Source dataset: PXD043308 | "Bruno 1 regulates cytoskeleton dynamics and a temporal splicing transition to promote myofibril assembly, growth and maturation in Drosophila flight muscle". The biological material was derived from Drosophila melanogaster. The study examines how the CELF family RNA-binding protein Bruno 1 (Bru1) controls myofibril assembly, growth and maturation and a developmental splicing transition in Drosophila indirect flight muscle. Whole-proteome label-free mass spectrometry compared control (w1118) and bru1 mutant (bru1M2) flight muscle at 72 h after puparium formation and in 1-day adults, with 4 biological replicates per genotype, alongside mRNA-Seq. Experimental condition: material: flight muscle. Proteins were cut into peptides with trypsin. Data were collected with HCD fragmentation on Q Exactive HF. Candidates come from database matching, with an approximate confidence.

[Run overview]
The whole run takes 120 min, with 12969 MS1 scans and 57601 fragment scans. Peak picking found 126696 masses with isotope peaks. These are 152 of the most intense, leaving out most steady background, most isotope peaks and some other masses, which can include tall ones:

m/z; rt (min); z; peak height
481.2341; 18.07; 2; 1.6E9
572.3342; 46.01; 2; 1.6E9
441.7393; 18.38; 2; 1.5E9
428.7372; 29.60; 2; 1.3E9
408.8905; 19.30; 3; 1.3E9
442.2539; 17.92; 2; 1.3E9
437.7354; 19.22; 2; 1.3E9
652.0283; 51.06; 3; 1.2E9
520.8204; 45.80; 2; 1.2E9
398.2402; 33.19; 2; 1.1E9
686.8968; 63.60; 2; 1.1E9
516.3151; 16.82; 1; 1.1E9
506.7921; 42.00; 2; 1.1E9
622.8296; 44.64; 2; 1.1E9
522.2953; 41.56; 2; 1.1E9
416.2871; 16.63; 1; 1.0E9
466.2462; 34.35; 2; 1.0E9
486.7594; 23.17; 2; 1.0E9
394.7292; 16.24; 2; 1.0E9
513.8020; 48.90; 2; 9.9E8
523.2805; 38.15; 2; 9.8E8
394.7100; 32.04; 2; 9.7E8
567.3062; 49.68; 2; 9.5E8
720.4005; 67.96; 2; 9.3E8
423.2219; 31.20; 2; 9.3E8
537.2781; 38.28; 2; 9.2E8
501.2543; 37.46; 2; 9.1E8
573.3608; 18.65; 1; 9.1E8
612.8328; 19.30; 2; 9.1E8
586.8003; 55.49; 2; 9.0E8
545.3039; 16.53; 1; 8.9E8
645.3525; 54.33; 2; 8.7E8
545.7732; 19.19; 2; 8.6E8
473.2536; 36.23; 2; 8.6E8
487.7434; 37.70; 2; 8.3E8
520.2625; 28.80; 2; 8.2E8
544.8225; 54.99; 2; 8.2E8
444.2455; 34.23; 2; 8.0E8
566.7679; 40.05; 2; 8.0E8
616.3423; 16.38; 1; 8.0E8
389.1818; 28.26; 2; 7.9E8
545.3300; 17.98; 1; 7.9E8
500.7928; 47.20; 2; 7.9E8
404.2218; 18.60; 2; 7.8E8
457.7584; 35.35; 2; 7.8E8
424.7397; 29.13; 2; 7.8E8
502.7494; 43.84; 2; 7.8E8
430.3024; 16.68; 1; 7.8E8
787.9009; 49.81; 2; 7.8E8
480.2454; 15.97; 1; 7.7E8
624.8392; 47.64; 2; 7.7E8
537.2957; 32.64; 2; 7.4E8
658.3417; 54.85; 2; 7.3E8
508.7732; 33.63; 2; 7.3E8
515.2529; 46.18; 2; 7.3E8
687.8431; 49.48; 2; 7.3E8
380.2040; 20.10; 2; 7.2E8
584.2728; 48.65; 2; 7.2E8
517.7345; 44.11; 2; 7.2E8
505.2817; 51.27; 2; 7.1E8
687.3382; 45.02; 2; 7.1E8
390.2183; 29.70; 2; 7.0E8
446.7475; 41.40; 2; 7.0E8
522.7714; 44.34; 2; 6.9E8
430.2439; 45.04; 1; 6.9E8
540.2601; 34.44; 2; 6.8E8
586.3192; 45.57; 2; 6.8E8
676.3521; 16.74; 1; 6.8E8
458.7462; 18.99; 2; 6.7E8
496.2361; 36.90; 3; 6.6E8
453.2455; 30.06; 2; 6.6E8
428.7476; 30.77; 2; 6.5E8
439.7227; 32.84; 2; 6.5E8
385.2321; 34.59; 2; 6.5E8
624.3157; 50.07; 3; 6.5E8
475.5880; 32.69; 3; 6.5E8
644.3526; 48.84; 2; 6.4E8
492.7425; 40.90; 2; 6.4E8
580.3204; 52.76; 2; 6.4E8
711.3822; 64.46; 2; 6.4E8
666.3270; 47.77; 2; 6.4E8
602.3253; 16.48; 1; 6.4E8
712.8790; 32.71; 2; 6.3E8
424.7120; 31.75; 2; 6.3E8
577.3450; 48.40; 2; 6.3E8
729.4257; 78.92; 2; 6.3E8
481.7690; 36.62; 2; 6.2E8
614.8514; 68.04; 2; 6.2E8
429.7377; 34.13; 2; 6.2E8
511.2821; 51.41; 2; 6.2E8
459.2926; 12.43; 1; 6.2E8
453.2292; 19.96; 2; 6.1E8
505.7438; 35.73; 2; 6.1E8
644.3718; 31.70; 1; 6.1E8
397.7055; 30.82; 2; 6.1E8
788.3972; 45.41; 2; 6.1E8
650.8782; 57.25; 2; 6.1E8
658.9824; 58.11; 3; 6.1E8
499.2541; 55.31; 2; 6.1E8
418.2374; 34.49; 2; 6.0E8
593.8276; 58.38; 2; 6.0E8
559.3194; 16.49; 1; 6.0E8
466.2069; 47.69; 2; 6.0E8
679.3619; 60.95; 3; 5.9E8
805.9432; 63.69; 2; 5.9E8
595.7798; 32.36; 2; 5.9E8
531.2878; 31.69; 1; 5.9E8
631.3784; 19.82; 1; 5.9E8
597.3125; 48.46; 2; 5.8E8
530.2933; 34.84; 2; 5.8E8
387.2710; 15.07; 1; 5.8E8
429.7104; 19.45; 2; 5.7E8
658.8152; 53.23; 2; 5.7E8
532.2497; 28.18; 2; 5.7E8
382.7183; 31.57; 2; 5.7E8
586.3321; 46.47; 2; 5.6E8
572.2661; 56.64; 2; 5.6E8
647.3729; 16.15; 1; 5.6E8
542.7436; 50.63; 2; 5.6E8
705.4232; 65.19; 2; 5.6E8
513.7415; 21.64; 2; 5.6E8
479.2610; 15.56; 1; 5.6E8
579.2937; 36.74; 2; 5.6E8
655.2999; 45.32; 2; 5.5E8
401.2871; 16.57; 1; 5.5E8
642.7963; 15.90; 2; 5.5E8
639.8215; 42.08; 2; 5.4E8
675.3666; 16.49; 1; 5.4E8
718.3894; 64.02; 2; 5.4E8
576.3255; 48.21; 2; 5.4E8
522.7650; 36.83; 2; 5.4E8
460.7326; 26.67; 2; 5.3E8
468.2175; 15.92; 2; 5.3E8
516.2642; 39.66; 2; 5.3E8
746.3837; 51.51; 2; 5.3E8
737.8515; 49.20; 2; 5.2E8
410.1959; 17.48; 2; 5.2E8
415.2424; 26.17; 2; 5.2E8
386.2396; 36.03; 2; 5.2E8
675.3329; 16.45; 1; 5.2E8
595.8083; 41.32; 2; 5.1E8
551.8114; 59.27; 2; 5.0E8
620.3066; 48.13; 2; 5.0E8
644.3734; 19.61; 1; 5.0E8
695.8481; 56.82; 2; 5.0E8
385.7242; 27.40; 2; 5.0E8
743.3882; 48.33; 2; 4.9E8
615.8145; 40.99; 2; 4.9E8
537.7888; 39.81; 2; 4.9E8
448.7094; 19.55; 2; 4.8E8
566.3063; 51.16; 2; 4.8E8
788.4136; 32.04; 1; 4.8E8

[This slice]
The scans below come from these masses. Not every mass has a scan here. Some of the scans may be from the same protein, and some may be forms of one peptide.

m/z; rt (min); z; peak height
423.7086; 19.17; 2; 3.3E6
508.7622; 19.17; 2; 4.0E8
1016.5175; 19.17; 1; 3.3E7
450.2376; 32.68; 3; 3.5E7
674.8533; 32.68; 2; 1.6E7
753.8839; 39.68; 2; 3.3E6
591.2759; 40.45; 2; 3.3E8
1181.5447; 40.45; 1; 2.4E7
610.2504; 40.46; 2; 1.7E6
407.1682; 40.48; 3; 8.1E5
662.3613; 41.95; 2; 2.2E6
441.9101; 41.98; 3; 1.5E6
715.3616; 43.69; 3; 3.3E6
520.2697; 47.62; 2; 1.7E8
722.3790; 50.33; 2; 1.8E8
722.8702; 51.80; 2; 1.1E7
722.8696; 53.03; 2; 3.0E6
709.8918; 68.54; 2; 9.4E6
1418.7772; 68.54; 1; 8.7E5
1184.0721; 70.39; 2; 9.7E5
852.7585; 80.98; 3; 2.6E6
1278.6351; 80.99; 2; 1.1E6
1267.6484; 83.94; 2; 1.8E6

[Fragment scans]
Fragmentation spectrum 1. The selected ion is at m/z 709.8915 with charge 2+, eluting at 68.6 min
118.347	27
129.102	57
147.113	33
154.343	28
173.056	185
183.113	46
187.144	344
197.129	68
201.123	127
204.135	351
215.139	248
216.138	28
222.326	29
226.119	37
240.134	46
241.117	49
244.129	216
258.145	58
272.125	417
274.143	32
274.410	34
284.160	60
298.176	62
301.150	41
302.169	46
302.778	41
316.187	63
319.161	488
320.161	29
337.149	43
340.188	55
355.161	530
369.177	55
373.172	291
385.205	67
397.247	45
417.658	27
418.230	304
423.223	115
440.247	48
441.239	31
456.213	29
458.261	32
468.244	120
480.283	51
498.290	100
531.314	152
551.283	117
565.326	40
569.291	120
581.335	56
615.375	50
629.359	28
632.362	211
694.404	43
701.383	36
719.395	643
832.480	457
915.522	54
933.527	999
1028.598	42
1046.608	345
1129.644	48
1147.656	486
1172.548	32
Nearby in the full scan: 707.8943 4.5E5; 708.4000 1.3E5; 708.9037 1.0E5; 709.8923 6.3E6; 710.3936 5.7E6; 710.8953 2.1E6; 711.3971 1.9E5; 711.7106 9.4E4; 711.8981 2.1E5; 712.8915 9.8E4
ID: DGVTLTLSTLVDGK
Probability: 99%
From: Voltage-dependent anion-selective channel (porin, Q94920)
Peak assignments: 147.113 y1 +K, 204.135 y2 +G, 319.161 y3 +D, 418.230 y4 +V, 531.314 y5 +L, 632.362 y6 +T, 719.395 y7 +S, 832.480 y8 +L, 933.527 y9 +T, 1046.608 y10 +L, 1147.656 y11 +T, 173.056 b2 +DG, 272.125 b3 +V, 373.172 b4 +T, 129.102 y1-18, 301.150 y3-18, 915.522 y9-18, 458.261 y9-18^2, 1028.598 y10-18, 1129.644 y11-18, 565.326 y11-18^2, 355.161 b4-18, 468.244 b5-18, 569.291 b6-18, 244.129 a3, 701.383 parent-17^2, 183.113 internal VT-18, 187.144 internal TL-28, 197.129 internal TL-18, 201.123 internal VT, 215.139 internal TL, 240.134 internal GVT-18, 258.145 internal GVT, 284.160 internal TLS-18, 298.176 internal TLT-18, 302.169 internal TLS, 316.187 internal TLT, 385.205 internal LVDG

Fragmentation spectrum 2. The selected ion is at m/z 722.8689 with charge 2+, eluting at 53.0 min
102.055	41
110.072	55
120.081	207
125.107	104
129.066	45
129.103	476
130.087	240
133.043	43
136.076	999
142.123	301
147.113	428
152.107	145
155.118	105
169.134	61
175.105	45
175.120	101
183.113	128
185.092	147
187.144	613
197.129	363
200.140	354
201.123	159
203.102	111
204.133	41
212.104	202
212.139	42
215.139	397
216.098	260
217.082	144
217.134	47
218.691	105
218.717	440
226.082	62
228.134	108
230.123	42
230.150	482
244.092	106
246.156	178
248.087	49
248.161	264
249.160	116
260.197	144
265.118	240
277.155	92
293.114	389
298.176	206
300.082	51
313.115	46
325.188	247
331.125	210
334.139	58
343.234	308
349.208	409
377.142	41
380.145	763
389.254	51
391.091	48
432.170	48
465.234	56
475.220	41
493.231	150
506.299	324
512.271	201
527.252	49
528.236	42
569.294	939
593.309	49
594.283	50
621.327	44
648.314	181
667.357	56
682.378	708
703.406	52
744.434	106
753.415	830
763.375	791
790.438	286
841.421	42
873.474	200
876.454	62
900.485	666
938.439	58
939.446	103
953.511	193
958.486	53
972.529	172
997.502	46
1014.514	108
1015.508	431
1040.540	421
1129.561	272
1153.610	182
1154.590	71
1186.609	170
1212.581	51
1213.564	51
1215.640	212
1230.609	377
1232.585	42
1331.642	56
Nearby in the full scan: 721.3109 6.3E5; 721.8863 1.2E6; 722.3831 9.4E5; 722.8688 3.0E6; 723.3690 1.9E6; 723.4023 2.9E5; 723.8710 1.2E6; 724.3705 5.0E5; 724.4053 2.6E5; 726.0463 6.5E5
ID: LTTNN(deam)FALGYTTK
Probability: 85%
Also possible: LTTN(deam)NFALGYTTK [15%]
These differ only in where the modification sits.
From: Voltage-dependent anion-selective channel (porin, Q94920)
Peak assignments, assuming the first: 147.113 y1 +K, 248.161 y2 +T, 349.208 y3 +T, 512.271 y4 +Y, 569.294 y5 +G, 682.378 y6 +L, 753.415 y7 +A, 900.485 y8 +F, 1015.508 y9 +N(deam), 1129.561 y10 +N, 1230.609 y11 +T, 1331.642 y12 +T, 215.139 b2 +LT, 876.454 b8, 129.103 y1-18, 130.087 y1-17, 230.150 y2-18, 997.502 y9-18, 1212.581 y11-18, 1213.564 y11-17, 197.129 b2-18, 298.176 b3-18, 527.252 b5-18, 528.236 b5-17, 187.144 a2, 185.092 internal TT-18, 203.102 internal TT, 216.098 internal TN, 265.118 internal YT, 313.115 internal TNN(deam)-18, 331.125 internal TNN(deam), 334.139 internal N(deam)FA, 432.170 internal TTNN(deam), 120.081 imm. F, 136.076 imm. Y

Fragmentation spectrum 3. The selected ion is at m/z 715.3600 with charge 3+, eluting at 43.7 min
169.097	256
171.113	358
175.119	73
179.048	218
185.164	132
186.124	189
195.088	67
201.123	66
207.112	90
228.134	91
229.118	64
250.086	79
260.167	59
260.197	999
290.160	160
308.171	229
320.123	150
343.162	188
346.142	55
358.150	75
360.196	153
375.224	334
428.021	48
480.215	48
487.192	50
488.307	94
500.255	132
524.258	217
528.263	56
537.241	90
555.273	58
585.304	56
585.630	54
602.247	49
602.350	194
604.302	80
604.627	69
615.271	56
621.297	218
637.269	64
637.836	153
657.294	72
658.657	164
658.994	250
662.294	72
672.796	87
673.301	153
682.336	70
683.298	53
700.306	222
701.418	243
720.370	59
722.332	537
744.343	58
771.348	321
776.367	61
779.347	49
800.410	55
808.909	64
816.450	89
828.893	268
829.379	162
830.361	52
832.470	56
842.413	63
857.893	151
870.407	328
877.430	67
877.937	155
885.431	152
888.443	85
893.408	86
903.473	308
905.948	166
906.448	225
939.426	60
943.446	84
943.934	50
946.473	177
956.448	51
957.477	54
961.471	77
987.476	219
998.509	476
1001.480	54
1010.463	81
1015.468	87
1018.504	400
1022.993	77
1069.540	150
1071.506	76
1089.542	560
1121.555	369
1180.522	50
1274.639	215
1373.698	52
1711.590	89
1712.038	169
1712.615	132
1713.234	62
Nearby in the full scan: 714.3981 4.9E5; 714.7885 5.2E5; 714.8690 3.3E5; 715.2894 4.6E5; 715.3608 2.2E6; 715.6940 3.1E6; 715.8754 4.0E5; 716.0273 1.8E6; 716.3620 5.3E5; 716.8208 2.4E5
ID: VAYGHENVK(cam)ADSDVNIDLK
Probability: 75%
From: Voltage-dependent anion-selective channel (porin, Q94920), if the peptide is right
Peak assignments: 260.197 y2 +LK, 375.224 y3 +D, 488.307 y4 +I, 602.350 y5 +N, 701.418 y6 +V, 816.450 y7 +D, 903.473 y8 +S, 1018.504 y9 +D, 1089.542 y10 +A, 1274.639 y11 +K(cam), 637.836 y11^2, 808.909 y14^2 +ENV, 877.430 y15^2 +H, 905.948 y16^2 +G, 604.302 y16^3, 987.476 y17^2 +Y, 658.657 y17^3, 1022.993 y18^2 +A, 682.336 y18^3, 171.113 b2 +VA, 528.263 b5 +YGH, 657.294 b6 +E, 771.348 b7 +N, 870.407 b8 +V, 621.297 b11^2 +K(cam)AD, 722.332 b13^2 +SD, 828.893 b15^2 +VN, 885.431 b16^2 +I, 1001.480 y9-17, 800.410 y14-17^2, 555.273 b10-17^2, 842.413 a8, 195.088 internal GH, 201.123 internal ID-28, 228.134 internal NI, 229.118 internal ID, 343.162 internal ENV, 358.150 internal YGH, 487.192 internal YGHE, 658.994 y17^3 M+1, 906.448 y16^2 M+1

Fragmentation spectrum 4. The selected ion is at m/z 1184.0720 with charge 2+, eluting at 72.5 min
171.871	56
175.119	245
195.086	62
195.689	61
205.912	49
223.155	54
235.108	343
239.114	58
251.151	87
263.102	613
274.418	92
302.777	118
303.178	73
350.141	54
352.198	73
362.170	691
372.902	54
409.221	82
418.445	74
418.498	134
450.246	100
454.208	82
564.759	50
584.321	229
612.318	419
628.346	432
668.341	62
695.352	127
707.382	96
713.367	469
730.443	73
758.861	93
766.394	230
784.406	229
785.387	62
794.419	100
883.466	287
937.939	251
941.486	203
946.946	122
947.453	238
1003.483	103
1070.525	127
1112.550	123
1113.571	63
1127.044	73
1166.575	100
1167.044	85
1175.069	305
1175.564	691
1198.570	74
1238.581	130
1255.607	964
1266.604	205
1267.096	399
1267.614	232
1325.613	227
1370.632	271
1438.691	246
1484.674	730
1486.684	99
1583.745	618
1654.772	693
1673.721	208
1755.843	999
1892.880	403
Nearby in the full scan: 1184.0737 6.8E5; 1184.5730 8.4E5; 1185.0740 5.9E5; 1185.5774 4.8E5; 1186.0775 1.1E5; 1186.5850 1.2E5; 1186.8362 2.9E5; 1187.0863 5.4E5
ID: DFVLHTAVNDGQEFSGSIFQR
Probability: 99%
From: Voltage-dependent anion-selective channel (porin, Q94920)
Peak assignments: 175.119 y1 +R, 303.178 y2 +Q, 450.246 y3 +F, 707.382 y6 +GSI, 794.419 y7 +S, 941.486 y8 +F, 1070.525 y9 +E, 1198.570 y10 +Q, 1255.607 y11 +G, 1370.632 y12 +D, 1484.674 y13 +N, 1583.745 y14 +V, 1654.772 y15 +A, 1755.843 y16 +T, 1892.880 y17 +H, 946.946 y17^2, 1003.483 y18^2 +L, 263.102 b2 +DF, 362.170 b3 +V, 612.318 b5 +LH, 713.367 b6 +T, 784.406 b7 +A, 883.466 b8 +V, 1112.550 b10 +ND, 1238.581 y11-17, 937.939 y17-18^2, 695.352 b6-18, 766.394 b7-18, 235.108 a2, 584.321 a5, 1175.069 parent-18^2, 1175.564 parent-17^2, 223.155 internal LH-28, 239.114 internal HT, 251.151 internal LH, 352.198 internal LHT, 409.221 internal HTAV, 947.453 y17^2 M+1

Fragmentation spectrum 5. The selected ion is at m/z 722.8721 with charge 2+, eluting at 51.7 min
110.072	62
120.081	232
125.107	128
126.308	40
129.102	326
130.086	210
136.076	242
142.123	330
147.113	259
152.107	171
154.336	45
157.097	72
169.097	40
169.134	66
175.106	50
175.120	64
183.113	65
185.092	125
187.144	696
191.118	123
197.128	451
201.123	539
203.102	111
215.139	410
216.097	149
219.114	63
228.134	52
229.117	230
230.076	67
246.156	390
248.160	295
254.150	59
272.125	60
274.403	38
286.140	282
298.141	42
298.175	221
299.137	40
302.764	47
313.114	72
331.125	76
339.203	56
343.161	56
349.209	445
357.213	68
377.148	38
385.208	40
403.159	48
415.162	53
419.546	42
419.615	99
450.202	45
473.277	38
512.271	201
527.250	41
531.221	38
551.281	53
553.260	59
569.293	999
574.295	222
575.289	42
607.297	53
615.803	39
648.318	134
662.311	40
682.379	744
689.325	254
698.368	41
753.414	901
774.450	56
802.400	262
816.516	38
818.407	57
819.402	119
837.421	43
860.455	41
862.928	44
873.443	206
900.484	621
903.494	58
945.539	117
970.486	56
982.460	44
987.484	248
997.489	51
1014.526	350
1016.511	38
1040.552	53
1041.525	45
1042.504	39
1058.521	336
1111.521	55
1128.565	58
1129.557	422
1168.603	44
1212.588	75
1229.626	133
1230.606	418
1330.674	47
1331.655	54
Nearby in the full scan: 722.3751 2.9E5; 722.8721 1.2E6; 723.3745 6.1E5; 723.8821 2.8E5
The same precursor as scan 2. A modification may sit on another residue here, which would move the fragments between the two sites. The peaks in common include scan 2's y4, y5, y6, y7, y8, y10, y11 and y12.
ID: LTTN(deam)NFALGYTTK
Probability: 99%
From: Voltage-dependent anion-selective channel (porin, Q94920)
Peak assignments: 147.113 y1 +K, 248.160 y2 +T, 349.209 y3 +T, 512.271 y4 +Y, 569.293 y5 +G, 682.379 y6 +L, 753.414 y7 +A, 900.484 y8 +F, 1014.526 y9 +N, 1129.557 y10 +N(deam), 1230.606 y11 +T, 615.803 y11^2, 1331.655 y12 +T, 215.139 b2 +LT, 129.102 y1-18, 130.086 y1-17, 551.281 y5-18, 997.489 y9-17, 1212.588 y11-18, 607.297 y11-17^2, 197.128 b2-18, 298.175 b3-18, 527.250 b5-18, 187.144 a2, 185.092 internal TT-18, 191.118 internal FA-28, 203.102 internal TT, 219.114 internal FA, 230.076 internal N(deam)N, 313.114 internal TN(deam)N-18, 331.125 internal TN(deam)N, 377.148 internal N(deam)NF, 120.081 imm. F, 136.076 imm. Y

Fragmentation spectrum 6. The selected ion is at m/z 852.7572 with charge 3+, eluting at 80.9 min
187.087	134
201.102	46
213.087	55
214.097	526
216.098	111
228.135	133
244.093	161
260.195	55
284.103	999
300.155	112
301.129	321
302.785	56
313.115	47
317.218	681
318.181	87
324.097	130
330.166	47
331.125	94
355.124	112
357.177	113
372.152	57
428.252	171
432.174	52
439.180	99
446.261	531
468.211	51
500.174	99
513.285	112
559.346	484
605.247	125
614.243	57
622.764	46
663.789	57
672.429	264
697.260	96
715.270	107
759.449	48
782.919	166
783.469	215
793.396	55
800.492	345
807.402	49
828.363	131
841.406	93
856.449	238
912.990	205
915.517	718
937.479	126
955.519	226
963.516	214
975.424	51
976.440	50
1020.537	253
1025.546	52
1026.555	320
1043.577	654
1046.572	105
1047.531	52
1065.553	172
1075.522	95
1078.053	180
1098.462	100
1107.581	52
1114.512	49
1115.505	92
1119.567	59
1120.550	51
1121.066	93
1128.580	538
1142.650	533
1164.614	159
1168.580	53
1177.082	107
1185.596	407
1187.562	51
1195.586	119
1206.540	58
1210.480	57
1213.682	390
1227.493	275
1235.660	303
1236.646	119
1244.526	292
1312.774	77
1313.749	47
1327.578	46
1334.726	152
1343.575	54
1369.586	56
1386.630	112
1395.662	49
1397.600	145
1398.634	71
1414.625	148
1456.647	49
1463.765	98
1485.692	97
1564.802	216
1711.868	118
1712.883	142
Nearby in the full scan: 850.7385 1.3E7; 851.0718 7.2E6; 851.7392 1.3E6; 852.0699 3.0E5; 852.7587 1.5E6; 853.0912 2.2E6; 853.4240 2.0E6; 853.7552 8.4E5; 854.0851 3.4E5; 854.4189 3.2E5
ID: WNTDNTLFTEVAVQDQLLEGLK and a sodium ion in place of a proton (+21.982 Da), position not fixed by the fragments
Probability: 90%
From: Voltage-dependent anion-selective channel (porin, Q94920)
Peak assignments: 260.195 y2 +LK, 317.218 y3 +G, 446.261 y4 +E, 559.346 y5 +L, 672.429 y6 +L, 800.492 y7 +Q, 915.517 y8 +D, 1043.577 y9 +Q, 1142.650 y10 +V, 1213.682 y11 +A, 1463.765 y13 +E(na)V, 1564.802 y14 +T, 782.919 y14^2, 1711.868 y15 +F, 856.449 y15^2, 912.990 y16^2 +L, 963.516 y17^2 +T, 1020.537 y18^2 +N, 1078.053 y19^2 +D, 1128.580 y20^2 +T, 1185.596 y21^2 +N, 301.129 b2 +WN, 1244.526 b10, 1343.575 b11 +V, 1414.625 b12 +A, 428.252 y4-18, 783.469 y7-17, 1026.555 y9-17, 513.285 y9-18^2, 1119.567 y20-18^2, 1177.082 y21-17^2, 284.103 b2-17, 500.174 b4-17, 715.270 b6-17, 828.363 b7-17, 975.424 b8-17, 1227.493 b10-17, 1397.600 b12-17, 1386.630 a12, 216.098 internal NT, 228.135 internal VQ, 244.093 internal QD, 300.155 internal LEG, 313.115 internal NTD-18, 331.125 internal NTD, 357.177 internal DQL, 372.152 internal QDQ, 432.174 internal TDNT, 1712.883 y15 M+1

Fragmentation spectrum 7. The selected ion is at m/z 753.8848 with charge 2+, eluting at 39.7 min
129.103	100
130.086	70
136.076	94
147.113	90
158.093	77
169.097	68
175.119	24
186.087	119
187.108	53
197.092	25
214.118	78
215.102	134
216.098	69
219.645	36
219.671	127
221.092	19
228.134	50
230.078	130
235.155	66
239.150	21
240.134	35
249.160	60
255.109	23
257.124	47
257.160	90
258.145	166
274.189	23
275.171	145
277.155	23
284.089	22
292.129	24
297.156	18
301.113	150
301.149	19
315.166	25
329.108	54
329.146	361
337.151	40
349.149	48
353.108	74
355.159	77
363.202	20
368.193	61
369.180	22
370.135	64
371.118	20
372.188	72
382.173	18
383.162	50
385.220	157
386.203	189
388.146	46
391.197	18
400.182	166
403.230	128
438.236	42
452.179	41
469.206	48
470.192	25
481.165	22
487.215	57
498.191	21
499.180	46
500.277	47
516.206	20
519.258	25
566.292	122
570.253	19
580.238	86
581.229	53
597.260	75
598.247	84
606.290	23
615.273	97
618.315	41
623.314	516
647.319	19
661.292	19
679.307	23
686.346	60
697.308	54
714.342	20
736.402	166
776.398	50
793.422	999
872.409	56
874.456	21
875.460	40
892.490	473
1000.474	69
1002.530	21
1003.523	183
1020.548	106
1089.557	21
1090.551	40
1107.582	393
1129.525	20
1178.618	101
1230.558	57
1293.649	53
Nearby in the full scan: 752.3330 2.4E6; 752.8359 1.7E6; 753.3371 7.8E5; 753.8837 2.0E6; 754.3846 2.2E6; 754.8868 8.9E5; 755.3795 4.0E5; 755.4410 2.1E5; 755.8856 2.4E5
ID: VNN(deam)ASQVGLGYQQK
Probability: 75%
Also possible: VN(deam)NASQVGLGYQQK [20%]
These differ only in where the modification sits.
From: Voltage-dependent anion-selective channel (porin, Q94920)
Peak assignments, assuming the first: 147.113 y1 +K, 275.171 y2 +Q, 403.230 y3 +Q, 566.292 y4 +Y, 623.314 y5 +G, 736.402 y6 +L, 793.422 y7 +G, 892.490 y8 +V, 1020.548 y9 +Q, 1107.582 y10 +S, 1178.618 y11 +A, 1293.649 y12 +N(deam), 214.118 b2 +VN, 329.146 b3 +N(deam), 400.182 b4 +A, 487.215 b5 +S, 615.273 b6 +Q, 714.342 b7 +V, 129.103 y1-18, 130.086 y1-17, 257.160 y2-18, 258.145 y2-17, 385.220 y3-18, 386.203 y3-17, 606.290 y5-17, 776.398 y7-17, 875.460 y8-17, 438.236 y8-17^2, 1003.523 y9-17, 1090.551 y10-17, 197.092 b2-17, 382.173 b4-18, 469.206 b5-18, 470.192 b5-17, 597.260 b6-18, 598.247 b6-17, 301.149 a3, 372.188 a4, 686.346 a7, 216.098 internal SQ, 221.092 internal GY, 228.134 internal QV, 230.078 internal NN(deam), 257.124 internal QQ, 292.129 internal YQ, 297.156 internal SQV-18, 301.113 internal NN(deam)A, 315.166 internal SQV, 349.149 internal GYQ, 388.146 internal NN(deam)AS, 391.197 internal GLGY, 136.076 imm. Y

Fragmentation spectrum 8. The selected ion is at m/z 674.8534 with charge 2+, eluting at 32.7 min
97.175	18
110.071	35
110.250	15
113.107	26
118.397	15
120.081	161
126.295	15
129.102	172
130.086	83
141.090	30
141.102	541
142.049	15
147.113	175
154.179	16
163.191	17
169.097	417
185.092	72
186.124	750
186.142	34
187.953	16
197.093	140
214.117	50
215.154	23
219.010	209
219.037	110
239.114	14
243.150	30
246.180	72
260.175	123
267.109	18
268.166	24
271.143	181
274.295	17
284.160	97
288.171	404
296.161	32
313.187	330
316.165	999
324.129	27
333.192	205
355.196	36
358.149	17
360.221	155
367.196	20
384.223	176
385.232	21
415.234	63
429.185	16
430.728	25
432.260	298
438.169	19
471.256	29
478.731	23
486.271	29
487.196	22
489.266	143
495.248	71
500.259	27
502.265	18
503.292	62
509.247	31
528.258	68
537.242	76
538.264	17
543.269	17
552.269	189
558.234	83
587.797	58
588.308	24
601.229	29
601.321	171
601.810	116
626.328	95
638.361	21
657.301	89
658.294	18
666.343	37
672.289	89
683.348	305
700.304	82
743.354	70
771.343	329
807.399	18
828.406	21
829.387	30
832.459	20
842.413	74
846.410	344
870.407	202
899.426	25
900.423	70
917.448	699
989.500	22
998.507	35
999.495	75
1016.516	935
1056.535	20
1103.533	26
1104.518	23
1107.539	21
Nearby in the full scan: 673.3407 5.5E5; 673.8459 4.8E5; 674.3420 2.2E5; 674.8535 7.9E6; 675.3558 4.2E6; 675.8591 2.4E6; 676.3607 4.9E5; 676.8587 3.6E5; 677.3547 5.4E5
ID: FK(cam)VAYGHENVK
Probability: 75%
From: Voltage-dependent anion-selective channel (porin, Q94920), if the peptide is right
Peak assignments: 147.113 y1 +K, 246.180 y2 +V, 360.221 y3 +N, 489.266 y4 +E, 626.328 y5 +H, 683.348 y6 +G, 846.410 y7 +Y, 917.448 y8 +A, 1016.516 y9 +V, 601.321 y10^2 +K(cam), 333.192 b2 +FK(cam), 432.260 b3 +V, 503.292 b4 +A, 430.728 b7^2 +YGH, 989.500 b8 +E, 495.248 b8^2, 1103.533 b9 +N, 552.269 b9^2, 601.810 b10^2 +V, 129.102 y1-18, 130.086 y1-17, 471.256 y4-18, 828.406 y7-18, 829.387 y7-17, 899.426 y8-18, 900.423 y8-17, 998.507 y9-18, 999.495 y9-17, 316.165 b2-17, 415.234 b3-17, 486.271 b4-17, 543.269 b9-18^2, 666.343 parent-17^2, 186.124 internal NV-28, 214.117 internal NV, 239.114 internal HE-28, 267.109 internal HE, 324.129 internal GHE, 358.149 internal YGH, 487.196 internal YGHE, 110.071 imm. H, 120.081 imm. F

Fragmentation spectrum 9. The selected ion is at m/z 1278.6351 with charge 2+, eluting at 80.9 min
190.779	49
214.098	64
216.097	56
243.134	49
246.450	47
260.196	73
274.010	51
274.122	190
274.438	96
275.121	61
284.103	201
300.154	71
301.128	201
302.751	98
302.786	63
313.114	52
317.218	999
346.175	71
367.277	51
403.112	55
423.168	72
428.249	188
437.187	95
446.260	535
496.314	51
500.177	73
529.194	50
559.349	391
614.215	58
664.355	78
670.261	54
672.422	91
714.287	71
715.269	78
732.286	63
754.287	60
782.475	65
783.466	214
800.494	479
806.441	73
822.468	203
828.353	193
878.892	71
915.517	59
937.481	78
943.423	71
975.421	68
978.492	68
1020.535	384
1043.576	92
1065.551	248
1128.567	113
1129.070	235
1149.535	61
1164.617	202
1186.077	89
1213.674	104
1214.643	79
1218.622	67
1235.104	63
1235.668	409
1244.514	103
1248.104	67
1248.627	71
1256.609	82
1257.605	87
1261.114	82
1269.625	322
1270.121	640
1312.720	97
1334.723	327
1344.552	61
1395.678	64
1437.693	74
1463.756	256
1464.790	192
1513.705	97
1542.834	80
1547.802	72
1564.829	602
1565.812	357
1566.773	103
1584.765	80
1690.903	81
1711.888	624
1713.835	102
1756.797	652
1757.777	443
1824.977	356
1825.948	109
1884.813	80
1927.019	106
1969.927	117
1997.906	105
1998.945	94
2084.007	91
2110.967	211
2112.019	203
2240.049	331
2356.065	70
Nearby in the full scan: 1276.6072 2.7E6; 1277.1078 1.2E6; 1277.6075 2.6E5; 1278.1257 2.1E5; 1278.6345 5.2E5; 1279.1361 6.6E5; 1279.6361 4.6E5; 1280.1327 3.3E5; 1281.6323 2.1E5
The same neutral mass as scan 6, at another charge and at about the same time. A modification may sit on another residue here, which would move the fragments between the two sites. Recurring here: scan 6's y5, y6, y7, y13, y14, y15, y18^2 and y20^2.
ID: WNTDNTLFTEVAVQDQLLEGLK with a sodium ion in place of a proton (+21.982 Da) (unlocalised)
Probability: 90%
From: Voltage-dependent anion-selective channel (porin, Q94920)
Peak assignments: 260.196 y2 +LK, 317.218 y3 +G, 446.260 y4 +E, 559.349 y5 +L, 672.422 y6 +L, 800.494 y7 +Q, 937.481 y8 +D(na), 1065.551 y9 +Q, 1164.617 y10 +V, 1235.668 y11 +A, 1334.723 y12 +V, 1463.756 y13 +E, 1564.829 y14 +T, 1711.888 y15 +F, 1824.977 y16 +L, 1020.535 y18^2 +NT, 1128.567 y20^2 +TD, 301.128 b2 +WN, 732.286 b6, 1756.797 b15, 1884.813 b16 +Q, 1997.906 b17 +L, 2110.967 b18 +L, 2240.049 b19 +E, 428.249 y4-18, 782.475 y7-18, 783.466 y7-17, 1218.622 y11-17, 1547.802 y14-17, 284.103 b2-17, 500.177 b4-17, 614.215 b5-17, 714.287 b6-18, 715.269 b6-17, 828.353 b7-17, 975.421 b8-17, 1969.927 a17, 1269.625 parent-18^2, 1270.121 parent-17^2, 216.097 internal NT, 243.134 internal LE, 300.154 internal EVA, 1129.070 y20^2 M+1

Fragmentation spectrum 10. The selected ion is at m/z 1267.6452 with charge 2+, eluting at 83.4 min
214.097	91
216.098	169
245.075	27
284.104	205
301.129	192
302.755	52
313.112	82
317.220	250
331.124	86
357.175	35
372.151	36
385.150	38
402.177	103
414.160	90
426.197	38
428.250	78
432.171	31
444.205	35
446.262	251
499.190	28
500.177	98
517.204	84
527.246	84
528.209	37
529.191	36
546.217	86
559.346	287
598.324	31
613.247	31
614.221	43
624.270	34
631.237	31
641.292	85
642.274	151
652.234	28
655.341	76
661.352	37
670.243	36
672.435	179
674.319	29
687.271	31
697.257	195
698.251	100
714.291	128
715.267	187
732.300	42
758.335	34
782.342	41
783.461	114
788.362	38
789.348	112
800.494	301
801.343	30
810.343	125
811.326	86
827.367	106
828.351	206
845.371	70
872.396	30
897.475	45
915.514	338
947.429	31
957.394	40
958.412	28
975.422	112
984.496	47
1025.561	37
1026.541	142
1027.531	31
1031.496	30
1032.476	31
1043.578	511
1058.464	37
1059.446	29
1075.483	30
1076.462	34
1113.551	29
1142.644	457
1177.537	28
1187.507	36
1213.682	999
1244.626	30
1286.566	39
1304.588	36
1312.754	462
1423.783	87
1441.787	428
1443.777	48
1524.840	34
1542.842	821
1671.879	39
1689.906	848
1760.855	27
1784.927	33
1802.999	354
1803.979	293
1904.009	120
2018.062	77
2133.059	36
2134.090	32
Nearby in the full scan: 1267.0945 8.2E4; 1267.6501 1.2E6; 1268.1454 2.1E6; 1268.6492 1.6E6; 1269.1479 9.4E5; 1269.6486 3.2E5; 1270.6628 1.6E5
Against scan 6, the neutral mass is about 21.97 Da lighter. Shared peaks include that scan's y4, y5, y6, y7, y8, y9, y10 and y11. Shifted by that mass: scan 6's y13 to 1441.787, y14 to 1542.842, y15 to 1689.906.
ID: WNTDNTLFTEVAVQDQLLEGLK
Probability: 99%
From: Voltage-dependent anion-selective channel (porin, Q94920)
Peak assignments: 317.220 y3 +GLK, 446.262 y4 +E, 559.346 y5 +L, 672.435 y6 +L, 800.494 y7 +Q, 915.514 y8 +D, 1043.578 y9 +Q, 1142.644 y10 +V, 1213.682 y11 +A, 1312.754 y12 +V, 1441.787 y13 +E, 1542.842 y14 +T, 1689.906 y15 +F, 1802.999 y16 +L, 1904.009 y17 +T, 2018.062 y18 +N, 301.129 b2 +WN, 402.177 b3 +T, 517.204 b4 +D, 631.237 b5 +N, 732.300 b6 +T, 845.371 b7 +L, 428.250 y4-18, 783.461 y7-17, 1025.561 y9-18, 1026.541 y9-17, 1423.783 y13-18, 1524.840 y14-18, 1671.879 y15-18, 284.104 b2-17, 385.150 b3-17, 499.190 b4-18, 500.177 b4-17, 613.247 b5-18, 614.221 b5-17, 714.291 b6-18, 715.267 b6-17, 827.367 b7-18, 828.351 b7-17, 975.422 b8-17, 1075.483 b9-18, 1076.462 b9-17, 1304.588 b11-17, 216.098 internal NT, 313.112 internal NTD-18, 331.124 internal NTD, 357.175 internal DQL, 372.151 internal QDQ, 432.171 internal TDNT

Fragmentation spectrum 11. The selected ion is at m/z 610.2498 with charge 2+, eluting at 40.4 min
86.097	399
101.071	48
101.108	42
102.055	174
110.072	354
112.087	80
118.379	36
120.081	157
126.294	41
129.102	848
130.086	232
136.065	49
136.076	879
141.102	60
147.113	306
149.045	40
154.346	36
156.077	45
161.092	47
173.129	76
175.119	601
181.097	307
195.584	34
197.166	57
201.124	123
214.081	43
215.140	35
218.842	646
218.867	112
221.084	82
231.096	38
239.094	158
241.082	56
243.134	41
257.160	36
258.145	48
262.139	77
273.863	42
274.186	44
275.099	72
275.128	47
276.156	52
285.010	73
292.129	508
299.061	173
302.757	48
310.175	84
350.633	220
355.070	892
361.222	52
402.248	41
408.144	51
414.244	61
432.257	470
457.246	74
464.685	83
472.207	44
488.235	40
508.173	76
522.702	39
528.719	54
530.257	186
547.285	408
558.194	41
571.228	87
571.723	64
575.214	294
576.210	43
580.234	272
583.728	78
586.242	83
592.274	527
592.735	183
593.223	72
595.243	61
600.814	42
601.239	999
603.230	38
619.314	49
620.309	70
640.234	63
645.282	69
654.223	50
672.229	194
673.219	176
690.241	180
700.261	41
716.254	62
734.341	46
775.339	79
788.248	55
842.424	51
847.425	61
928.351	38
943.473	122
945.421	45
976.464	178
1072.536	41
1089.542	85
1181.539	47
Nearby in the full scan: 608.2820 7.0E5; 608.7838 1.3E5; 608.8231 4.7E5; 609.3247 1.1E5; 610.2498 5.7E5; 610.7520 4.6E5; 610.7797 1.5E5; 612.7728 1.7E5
ID: YQLDDDASVR with a calcium ion in place of two protons (+37.947 Da); the site is not settled
Probability: 90%
From: Voltage-dependent anion-selective channel (porin, Q94920)
Peak assignments: 175.119 y1 +R, 274.186 y2 +V, 361.222 y3 +S, 432.257 y4 +A, 547.285 y5 +D, 700.261 y6 +D(ca), 350.633 y6^2, 408.144 y7^2 +D, 928.351 y8 +L, 464.685 y8^2, 528.719 y9^2 +Q, 292.129 b2 +YQ, 673.219 b5 +LDD(ca), 788.248 b6 +D, 257.160 y2-17, 414.244 y4-18, 530.257 y5-17, 275.099 b2-17, 601.239 parent-18^2, 258.145 internal ASV, 86.097 imm. L/I, 101.071 imm. Q, 112.087 imm. R-17, 136.076 imm. Y

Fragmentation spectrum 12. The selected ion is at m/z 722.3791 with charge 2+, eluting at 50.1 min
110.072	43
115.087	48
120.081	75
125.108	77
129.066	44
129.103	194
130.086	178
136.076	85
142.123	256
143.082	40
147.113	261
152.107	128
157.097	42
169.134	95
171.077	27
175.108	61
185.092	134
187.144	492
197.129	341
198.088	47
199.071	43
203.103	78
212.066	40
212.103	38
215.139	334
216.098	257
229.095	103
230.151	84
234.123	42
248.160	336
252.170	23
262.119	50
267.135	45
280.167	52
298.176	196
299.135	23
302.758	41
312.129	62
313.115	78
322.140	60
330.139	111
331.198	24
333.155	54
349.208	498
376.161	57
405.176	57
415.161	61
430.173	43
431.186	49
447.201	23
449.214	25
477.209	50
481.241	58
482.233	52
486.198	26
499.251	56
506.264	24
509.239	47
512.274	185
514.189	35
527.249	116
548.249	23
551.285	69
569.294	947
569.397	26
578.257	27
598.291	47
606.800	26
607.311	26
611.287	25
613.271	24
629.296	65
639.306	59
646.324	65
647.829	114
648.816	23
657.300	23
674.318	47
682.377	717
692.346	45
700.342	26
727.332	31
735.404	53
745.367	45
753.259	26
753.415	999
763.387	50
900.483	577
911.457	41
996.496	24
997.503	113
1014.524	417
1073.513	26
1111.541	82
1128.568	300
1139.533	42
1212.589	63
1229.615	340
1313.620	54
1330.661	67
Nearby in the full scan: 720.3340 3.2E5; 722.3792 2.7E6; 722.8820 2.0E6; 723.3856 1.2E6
Against scan 2, the neutral mass is about 0.98 Da lighter. Recurring here: that scan's y1, y2, y3, y4, y5, y6, y7 and y8. Shifted by that mass: scan 2's y9 to 1014.524, y10 to 1128.568, y11 to 1229.615, y12 to 1330.661.
ID: LTTNNFALGYTTK
Probability: 99%
From: Voltage-dependent anion-selective channel (porin, Q94920)
Peak assignments: 147.113 y1 +K, 248.160 y2 +T, 349.208 y3 +T, 512.274 y4 +Y, 569.294 y5 +G, 682.377 y6 +L, 753.415 y7 +A, 900.483 y8 +F, 1014.524 y9 +N, 1128.568 y10 +N, 1229.615 y11 +T, 1330.661 y12 +T, 215.139 b2 +LT, 129.103 y1-18, 130.086 y1-17, 230.151 y2-18, 331.198 y3-18, 551.285 y5-18, 735.404 y7-18, 997.503 y9-17, 499.251 y9-17^2, 1111.541 y10-17, 1212.589 y11-17, 606.800 y11-17^2, 197.129 b2-18, 298.176 b3-18, 527.249 b5-17, 674.318 b6-17, 187.144 a2, 175.108 internal TT-28, 185.092 internal TT-18, 198.088 internal TN-18, 203.103 internal TT, 216.098 internal TN, 229.095 internal NN, 234.123 internal NF-28, 262.119 internal NF, 312.129 internal TNN-18, 322.140 internal GYT, 330.139 internal TNN, 333.155 internal NFA, 376.161 internal NNF, 431.186 internal TTNN, 447.201 internal NNFA, 477.209 internal TNNF, 120.081 imm. F, 136.076 imm. Y

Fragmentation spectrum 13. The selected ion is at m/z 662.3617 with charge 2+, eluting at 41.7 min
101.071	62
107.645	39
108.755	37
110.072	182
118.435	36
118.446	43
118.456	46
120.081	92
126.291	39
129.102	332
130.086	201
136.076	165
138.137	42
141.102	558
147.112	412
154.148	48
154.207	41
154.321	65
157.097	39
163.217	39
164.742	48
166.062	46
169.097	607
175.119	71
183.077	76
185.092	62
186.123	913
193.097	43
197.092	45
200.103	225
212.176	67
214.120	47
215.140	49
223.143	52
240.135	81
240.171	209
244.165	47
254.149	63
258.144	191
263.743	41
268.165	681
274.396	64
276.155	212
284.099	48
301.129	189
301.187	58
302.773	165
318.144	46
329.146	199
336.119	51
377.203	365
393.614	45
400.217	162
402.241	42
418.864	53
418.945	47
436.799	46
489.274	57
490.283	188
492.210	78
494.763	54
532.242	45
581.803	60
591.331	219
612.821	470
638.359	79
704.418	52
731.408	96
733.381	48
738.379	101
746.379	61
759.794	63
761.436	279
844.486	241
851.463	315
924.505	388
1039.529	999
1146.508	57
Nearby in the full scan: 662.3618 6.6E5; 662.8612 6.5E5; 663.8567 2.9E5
ID: VK(cam)DYGLTLTEK
Probability: 65%
Also possible: (cam)-VKDYGLTLTEK [10%]
These differ only in where the modification sits.
From: Voltage-dependent anion-selective channel (porin, Q94920), if the peptide is right
Peak assignments, assuming the first: 147.112 y1 +K, 276.155 y2 +E, 377.203 y3 +T, 490.283 y4 +L, 591.331 y5 +T, 704.418 y6 +L, 761.436 y7 +G, 924.505 y8 +Y, 1039.529 y9 +D, 612.821 y10^2 +K(cam), 400.217 b3 +VK(cam)D, 733.381 b6 +YGL, 129.102 y1-18, 130.086 y1-17, 258.144 y2-18, 268.165 b2-17, 215.140 internal LT, 336.119 internal DYG, 136.076 imm. Y

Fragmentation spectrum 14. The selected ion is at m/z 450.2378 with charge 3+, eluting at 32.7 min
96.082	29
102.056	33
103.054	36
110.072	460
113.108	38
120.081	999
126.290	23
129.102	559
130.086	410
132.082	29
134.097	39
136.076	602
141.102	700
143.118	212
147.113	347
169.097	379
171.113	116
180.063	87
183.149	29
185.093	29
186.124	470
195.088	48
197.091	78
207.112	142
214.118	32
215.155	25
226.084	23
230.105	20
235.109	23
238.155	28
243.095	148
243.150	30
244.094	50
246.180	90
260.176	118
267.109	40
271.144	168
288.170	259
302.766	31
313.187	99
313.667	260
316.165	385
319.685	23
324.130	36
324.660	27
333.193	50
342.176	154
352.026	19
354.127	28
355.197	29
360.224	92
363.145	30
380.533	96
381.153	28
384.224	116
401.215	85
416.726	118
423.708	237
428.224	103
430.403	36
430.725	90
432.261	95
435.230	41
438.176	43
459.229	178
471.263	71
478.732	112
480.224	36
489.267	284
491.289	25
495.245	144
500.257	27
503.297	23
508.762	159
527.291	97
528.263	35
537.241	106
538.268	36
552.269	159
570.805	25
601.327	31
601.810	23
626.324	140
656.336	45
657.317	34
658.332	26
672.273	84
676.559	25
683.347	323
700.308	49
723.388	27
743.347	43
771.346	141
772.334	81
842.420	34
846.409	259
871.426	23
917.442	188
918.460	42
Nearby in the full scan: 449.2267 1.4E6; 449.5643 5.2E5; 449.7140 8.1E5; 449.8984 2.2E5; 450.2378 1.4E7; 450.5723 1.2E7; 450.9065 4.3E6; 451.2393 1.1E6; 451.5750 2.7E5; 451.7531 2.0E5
ID: FK(cam)VAYGHENVK
Probability: 85%
From: Voltage-dependent anion-selective channel (porin, Q94920)
Peak assignments: 147.113 y1 +K, 246.180 y2 +V, 360.224 y3 +N, 489.267 y4 +E, 626.324 y5 +H, 313.667 y5^2, 683.347 y6 +G, 342.176 y6^2, 846.409 y7 +Y, 423.708 y7^2, 917.442 y8 +A, 459.229 y8^2, 508.762 y9^2 +V, 601.327 y10^2 +K(cam), 401.215 y10^3, 333.193 b2 +FK(cam), 432.261 b3 +V, 503.297 b4 +A, 723.388 b6 +YG, 430.725 b7^2 +H, 495.245 b8^2 +E, 552.269 b9^2 +N, 601.810 b10^2 +V, 129.102 y1-18, 130.086 y1-17, 471.263 y4-18, 316.165 b2-17, 243.150 b4-18^2, 842.420 b7-18, 143.118 internal VA-28, 171.113 internal VA, 186.124 internal NV-28, 195.088 internal GH, 207.112 internal AY-28, 214.118 internal NV, 226.084 internal EN-18, 235.109 internal AY, 244.094 internal EN, 267.109 internal HE, 324.130 internal GHE, 381.153 internal HEN, 438.176 internal GHEN, 480.224 internal HENV, 102.056 imm. E, 110.072 imm. H, 120.081 imm. F, 136.076 imm. Y

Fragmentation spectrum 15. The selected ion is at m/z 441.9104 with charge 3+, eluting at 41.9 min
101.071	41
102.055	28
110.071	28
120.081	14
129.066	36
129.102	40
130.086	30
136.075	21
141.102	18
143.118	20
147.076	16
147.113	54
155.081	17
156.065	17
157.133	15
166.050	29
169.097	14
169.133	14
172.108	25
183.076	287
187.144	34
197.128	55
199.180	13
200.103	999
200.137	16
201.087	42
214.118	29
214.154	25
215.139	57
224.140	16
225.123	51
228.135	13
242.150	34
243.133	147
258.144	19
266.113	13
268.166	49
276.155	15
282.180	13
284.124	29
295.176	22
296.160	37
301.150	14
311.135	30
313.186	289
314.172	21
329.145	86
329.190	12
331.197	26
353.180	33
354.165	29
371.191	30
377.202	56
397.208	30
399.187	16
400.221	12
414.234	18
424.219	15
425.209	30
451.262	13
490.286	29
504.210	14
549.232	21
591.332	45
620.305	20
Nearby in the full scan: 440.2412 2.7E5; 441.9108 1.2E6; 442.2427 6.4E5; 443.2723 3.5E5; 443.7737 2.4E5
ID: VK(cam)DYGLTLTEK
Probability: 35%
Also possible: (cam)-VKDYGLTLTEK [5%]
These differ only in where the modification sits.
From: Voltage-dependent anion-selective channel (porin, Q94920), if the peptide is right
Peak assignments, assuming the first: 147.113 y1 +K, 276.155 y2 +E, 377.202 y3 +T, 490.286 y4 +L, 591.332 y5 +T, 400.221 b3 +VK(cam)D, 620.305 b5 +YG, 129.102 y1-18, 130.086 y1-17, 258.144 y2-18, 268.166 b2-17, 102.055 imm. E, 136.075 imm. Y

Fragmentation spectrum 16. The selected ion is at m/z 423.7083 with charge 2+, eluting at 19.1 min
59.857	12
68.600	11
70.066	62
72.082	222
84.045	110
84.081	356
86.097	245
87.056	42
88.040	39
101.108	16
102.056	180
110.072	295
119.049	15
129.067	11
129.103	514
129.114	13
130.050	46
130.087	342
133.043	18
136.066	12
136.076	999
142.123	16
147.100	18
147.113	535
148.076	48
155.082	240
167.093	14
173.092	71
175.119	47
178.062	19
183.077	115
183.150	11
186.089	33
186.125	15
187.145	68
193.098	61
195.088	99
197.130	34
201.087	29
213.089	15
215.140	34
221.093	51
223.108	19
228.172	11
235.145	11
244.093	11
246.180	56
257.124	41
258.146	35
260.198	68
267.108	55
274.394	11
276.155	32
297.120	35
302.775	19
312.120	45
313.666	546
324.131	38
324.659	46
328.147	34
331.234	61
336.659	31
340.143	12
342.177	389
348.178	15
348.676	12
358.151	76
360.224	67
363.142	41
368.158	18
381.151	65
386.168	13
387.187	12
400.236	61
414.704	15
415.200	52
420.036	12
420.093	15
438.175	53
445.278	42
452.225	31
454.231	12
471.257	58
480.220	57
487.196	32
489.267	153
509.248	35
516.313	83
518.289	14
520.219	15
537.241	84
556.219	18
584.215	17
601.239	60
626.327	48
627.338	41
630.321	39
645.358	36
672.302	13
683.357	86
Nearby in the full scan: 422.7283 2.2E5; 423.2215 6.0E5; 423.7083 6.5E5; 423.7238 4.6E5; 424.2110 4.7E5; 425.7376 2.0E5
Relative to scan 14, the neutral mass is about 502.29 Da lighter. Shared peaks include that scan's y1, y2, y3, y4, y5, y5^2 and y6^2. Moved by the same mass: that scan's b6 to 221.093 (b2 here).
ID: YGHENVK
Probability: 99%
From: Voltage-dependent anion-selective channel (porin, Q94920)
Peak assignments: 147.113 y1 +K, 246.180 y2 +V, 360.224 y3 +N, 489.267 y4 +E, 626.327 y5 +H, 313.666 y5^2, 342.177 y6^2 +G, 221.093 b2 +YG, 358.151 b3 +H, 487.196 b4 +E, 601.239 b5 +N, 129.103 y1-18, 130.087 y1-17, 228.172 y2-18, 471.257 y4-18, 340.143 b3-18, 584.215 b5-17, 193.098 a2, 414.704 parent-18^2, 415.200 parent-17^2, 167.093 internal GH-28, 195.088 internal GH, 244.093 internal EN, 267.108 internal HE, 324.131 internal GHE, 363.142 internal HEN-18, 381.151 internal HEN, 438.175 internal GHEN, 480.220 internal HENV, 72.082 imm. V, 84.045 imm. E-18, 84.081 imm. K-17, 87.056 imm. N, 101.108 imm. K, 102.056 imm. E, 110.072 imm. H, 136.076 imm. Y

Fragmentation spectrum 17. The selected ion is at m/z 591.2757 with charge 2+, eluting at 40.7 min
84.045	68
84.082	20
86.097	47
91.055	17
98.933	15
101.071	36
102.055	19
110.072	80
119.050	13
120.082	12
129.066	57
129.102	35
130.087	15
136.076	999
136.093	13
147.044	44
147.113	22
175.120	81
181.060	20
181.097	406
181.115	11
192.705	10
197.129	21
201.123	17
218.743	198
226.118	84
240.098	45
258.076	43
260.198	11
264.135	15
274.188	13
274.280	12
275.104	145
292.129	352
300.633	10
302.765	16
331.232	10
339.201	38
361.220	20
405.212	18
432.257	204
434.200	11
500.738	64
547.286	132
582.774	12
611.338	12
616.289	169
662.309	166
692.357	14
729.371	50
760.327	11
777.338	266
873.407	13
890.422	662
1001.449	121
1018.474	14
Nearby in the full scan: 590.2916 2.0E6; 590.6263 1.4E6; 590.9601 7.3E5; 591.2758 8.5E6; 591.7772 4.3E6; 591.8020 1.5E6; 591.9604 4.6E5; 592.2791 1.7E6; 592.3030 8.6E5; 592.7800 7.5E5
Against scan 11, this peptide measures about 37.95 Da lighter. Shared peaks include scan 11's b2, y1, y2, y3, y4 and y5. Moved by the same mass: scan 11's y6 to 662.309, y8 to 890.422.
ID: YQLDDDASVR
Probability: 99%
From: Voltage-dependent anion-selective channel (porin, Q94920)
Peak assignments: 175.120 y1 +R, 274.188 y2 +V, 361.220 y3 +S, 432.257 y4 +A, 547.286 y5 +D, 662.309 y6 +D, 777.338 y7 +D, 890.422 y8 +L, 1018.474 y9 +Q, 292.129 b2 +YQ, 405.212 b3 +L, 873.407 y8-17, 1001.449 y9-17, 500.738 y9-18^2, 275.104 b2-17, 264.135 a2, 84.045 imm. Q-17, 86.097 imm. L/I, 101.071 imm. Q, 136.076 imm. Y

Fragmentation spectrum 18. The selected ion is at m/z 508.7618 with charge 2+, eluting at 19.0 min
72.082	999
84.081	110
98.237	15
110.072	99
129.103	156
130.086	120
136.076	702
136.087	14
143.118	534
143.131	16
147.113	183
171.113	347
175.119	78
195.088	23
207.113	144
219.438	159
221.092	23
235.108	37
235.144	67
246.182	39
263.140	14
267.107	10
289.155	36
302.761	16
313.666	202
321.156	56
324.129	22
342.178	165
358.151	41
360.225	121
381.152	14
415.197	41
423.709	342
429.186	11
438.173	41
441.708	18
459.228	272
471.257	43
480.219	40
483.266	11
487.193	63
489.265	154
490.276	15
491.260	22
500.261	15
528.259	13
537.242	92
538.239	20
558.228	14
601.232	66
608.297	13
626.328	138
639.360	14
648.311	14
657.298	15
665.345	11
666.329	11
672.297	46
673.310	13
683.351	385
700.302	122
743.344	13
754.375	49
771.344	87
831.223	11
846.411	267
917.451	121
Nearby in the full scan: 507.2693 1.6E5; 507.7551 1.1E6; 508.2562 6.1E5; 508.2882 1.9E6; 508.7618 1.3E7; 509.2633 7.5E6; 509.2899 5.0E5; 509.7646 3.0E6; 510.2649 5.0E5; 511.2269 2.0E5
Against scan 16, the neutral mass is about 170.11 Da heavier. The two peak together, so the shorter may have broken off the longer in the ion source. The peaks in common include that scan's y1, y2, y3, y4, y5, y5^2 and y6^2. Shifted by that mass: scan 16's b3 to 528.259 (b5 here), b4 to 657.298 (b6 here), b5 to 771.344 (b7 here).
ID: VAYGHENVK
Probability: 99%
From: Voltage-dependent anion-selective channel (porin, Q94920)
Peak assignments: 147.113 y1 +K, 246.182 y2 +V, 360.225 y3 +N, 489.265 y4 +E, 626.328 y5 +H, 313.666 y5^2, 683.351 y6 +G, 342.178 y6^2, 846.411 y7 +Y, 423.709 y7^2, 917.451 y8 +A, 459.228 y8^2, 171.113 b2 +VA, 528.259 b5 +YGH, 657.298 b6 +E, 771.344 b7 +N, 129.103 y1-18, 130.086 y1-17, 471.257 y4-18, 665.345 y6-18, 666.329 y6-17, 415.197 y7-17^2, 143.118 a2, 500.261 a5, 743.344 a7, 195.088 internal GH, 207.113 internal AY-28, 221.092 internal YG, 235.108 internal AY, 267.107 internal HE, 324.129 internal GHE, 358.151 internal YGH, 381.152 internal HEN, 429.186 internal AYGH, 438.173 internal GHEN, 480.219 internal HENV, 487.193 internal YGHE, 72.082 imm. V, 84.081 imm. K-17, 110.072 imm. H, 136.076 imm. Y

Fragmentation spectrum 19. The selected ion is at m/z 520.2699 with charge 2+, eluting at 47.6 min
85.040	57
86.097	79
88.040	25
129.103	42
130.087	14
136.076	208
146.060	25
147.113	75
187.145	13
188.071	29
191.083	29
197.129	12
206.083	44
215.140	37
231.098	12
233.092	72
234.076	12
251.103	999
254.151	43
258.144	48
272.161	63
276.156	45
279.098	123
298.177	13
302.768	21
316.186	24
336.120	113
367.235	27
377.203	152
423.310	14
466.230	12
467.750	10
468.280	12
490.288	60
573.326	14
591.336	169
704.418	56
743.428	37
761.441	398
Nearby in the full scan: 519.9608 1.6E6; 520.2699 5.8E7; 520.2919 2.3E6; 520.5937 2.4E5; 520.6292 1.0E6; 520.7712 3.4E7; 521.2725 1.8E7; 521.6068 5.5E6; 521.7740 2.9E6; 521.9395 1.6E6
ID: DYGLTLTEK
Probability: 99%
From: Voltage-dependent anion-selective channel (porin, Q94920)
Peak assignments: 147.113 y1 +K, 276.156 y2 +E, 377.203 y3 +T, 490.288 y4 +L, 591.336 y5 +T, 704.418 y6 +L, 761.441 y7 +G, 279.098 b2 +DY, 336.120 b3 +G, 129.103 y1-18, 130.087 y1-17, 258.144 y2-18, 573.326 y5-18, 743.428 y7-18, 88.040 a1, 251.103 a2, 187.145 internal LT-28, 197.129 internal LT-18, 215.140 internal LT, 231.098 internal TE, 254.151 internal GLT-18, 272.161 internal GLT, 298.177 internal TLT-18, 316.186 internal TLT, 86.097 imm. L/I, 136.076 imm. Y

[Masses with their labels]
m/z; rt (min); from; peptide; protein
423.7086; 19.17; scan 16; YGHENVK; porin
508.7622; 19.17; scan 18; VAYGHENVK; porin
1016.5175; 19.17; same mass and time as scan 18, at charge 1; VAYGHENVK; porin
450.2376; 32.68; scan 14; FK(cam)VAYGHENVK; porin
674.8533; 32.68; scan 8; FK(cam)VAYGHENVK (uncertain); porin, if the peptide is right
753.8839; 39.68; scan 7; VNN(deam)ASQVGLGYQQK (site uncertain); porin
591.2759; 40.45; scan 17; YQLDDDASVR; porin
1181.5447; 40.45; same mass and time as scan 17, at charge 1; YQLDDDASVR; porin
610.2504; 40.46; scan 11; YQLDDDASVR, carrying a calcium ion in place of two protons (+37.947 Da) at an undetermined site; porin
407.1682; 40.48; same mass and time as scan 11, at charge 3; YQLDDDASVR with a calcium ion in place of two protons (+37.947 Da) (unlocalised); porin
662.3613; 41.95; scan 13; VK(cam)DYGLTLTEK (uncertain); porin, if the peptide is right
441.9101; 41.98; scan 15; VK(cam)DYGLTLTEK (only a guess); porin, if the peptide is right
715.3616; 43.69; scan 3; VAYGHENVK(cam)ADSDVNIDLK (uncertain); porin, if the peptide is right
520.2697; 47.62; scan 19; DYGLTLTEK; porin
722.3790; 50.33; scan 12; LTTNNFALGYTTK; porin
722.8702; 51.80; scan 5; LTTN(deam)NFALGYTTK; porin
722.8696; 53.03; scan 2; LTTNN(deam)FALGYTTK (site uncertain); porin
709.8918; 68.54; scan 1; DGVTLTLSTLVDGK; porin
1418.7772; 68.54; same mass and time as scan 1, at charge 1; DGVTLTLSTLVDGK; porin
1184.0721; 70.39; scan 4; DFVLHTAVNDGQEFSGSIFQR; porin
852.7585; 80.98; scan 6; WNTDNTLFTEVAVQDQLLEGLK plus a sodium ion in place of a proton (+21.982 Da), site not determined; porin
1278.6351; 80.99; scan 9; WNTDNTLFTEVAVQDQLLEGLK with a sodium ion in place of a proton (+21.982 Da); the site is not settled; porin
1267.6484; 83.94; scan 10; WNTDNTLFTEVAVQDQLLEGLK; porin

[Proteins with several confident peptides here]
- Scans 1, 2, 4, 5, 6, 7, 9, 10, 11, 12, 14, 16, 17, 18 and 19: 10 peptides of Voltage-dependent anion-selective channel (porin, Q94920). These scans cover residues 65-95, 113-123, 163-196, 224-233, 236-249 and 252-265 of its 282 residues. Scans 3, 8, 13 and 15 may belong here too.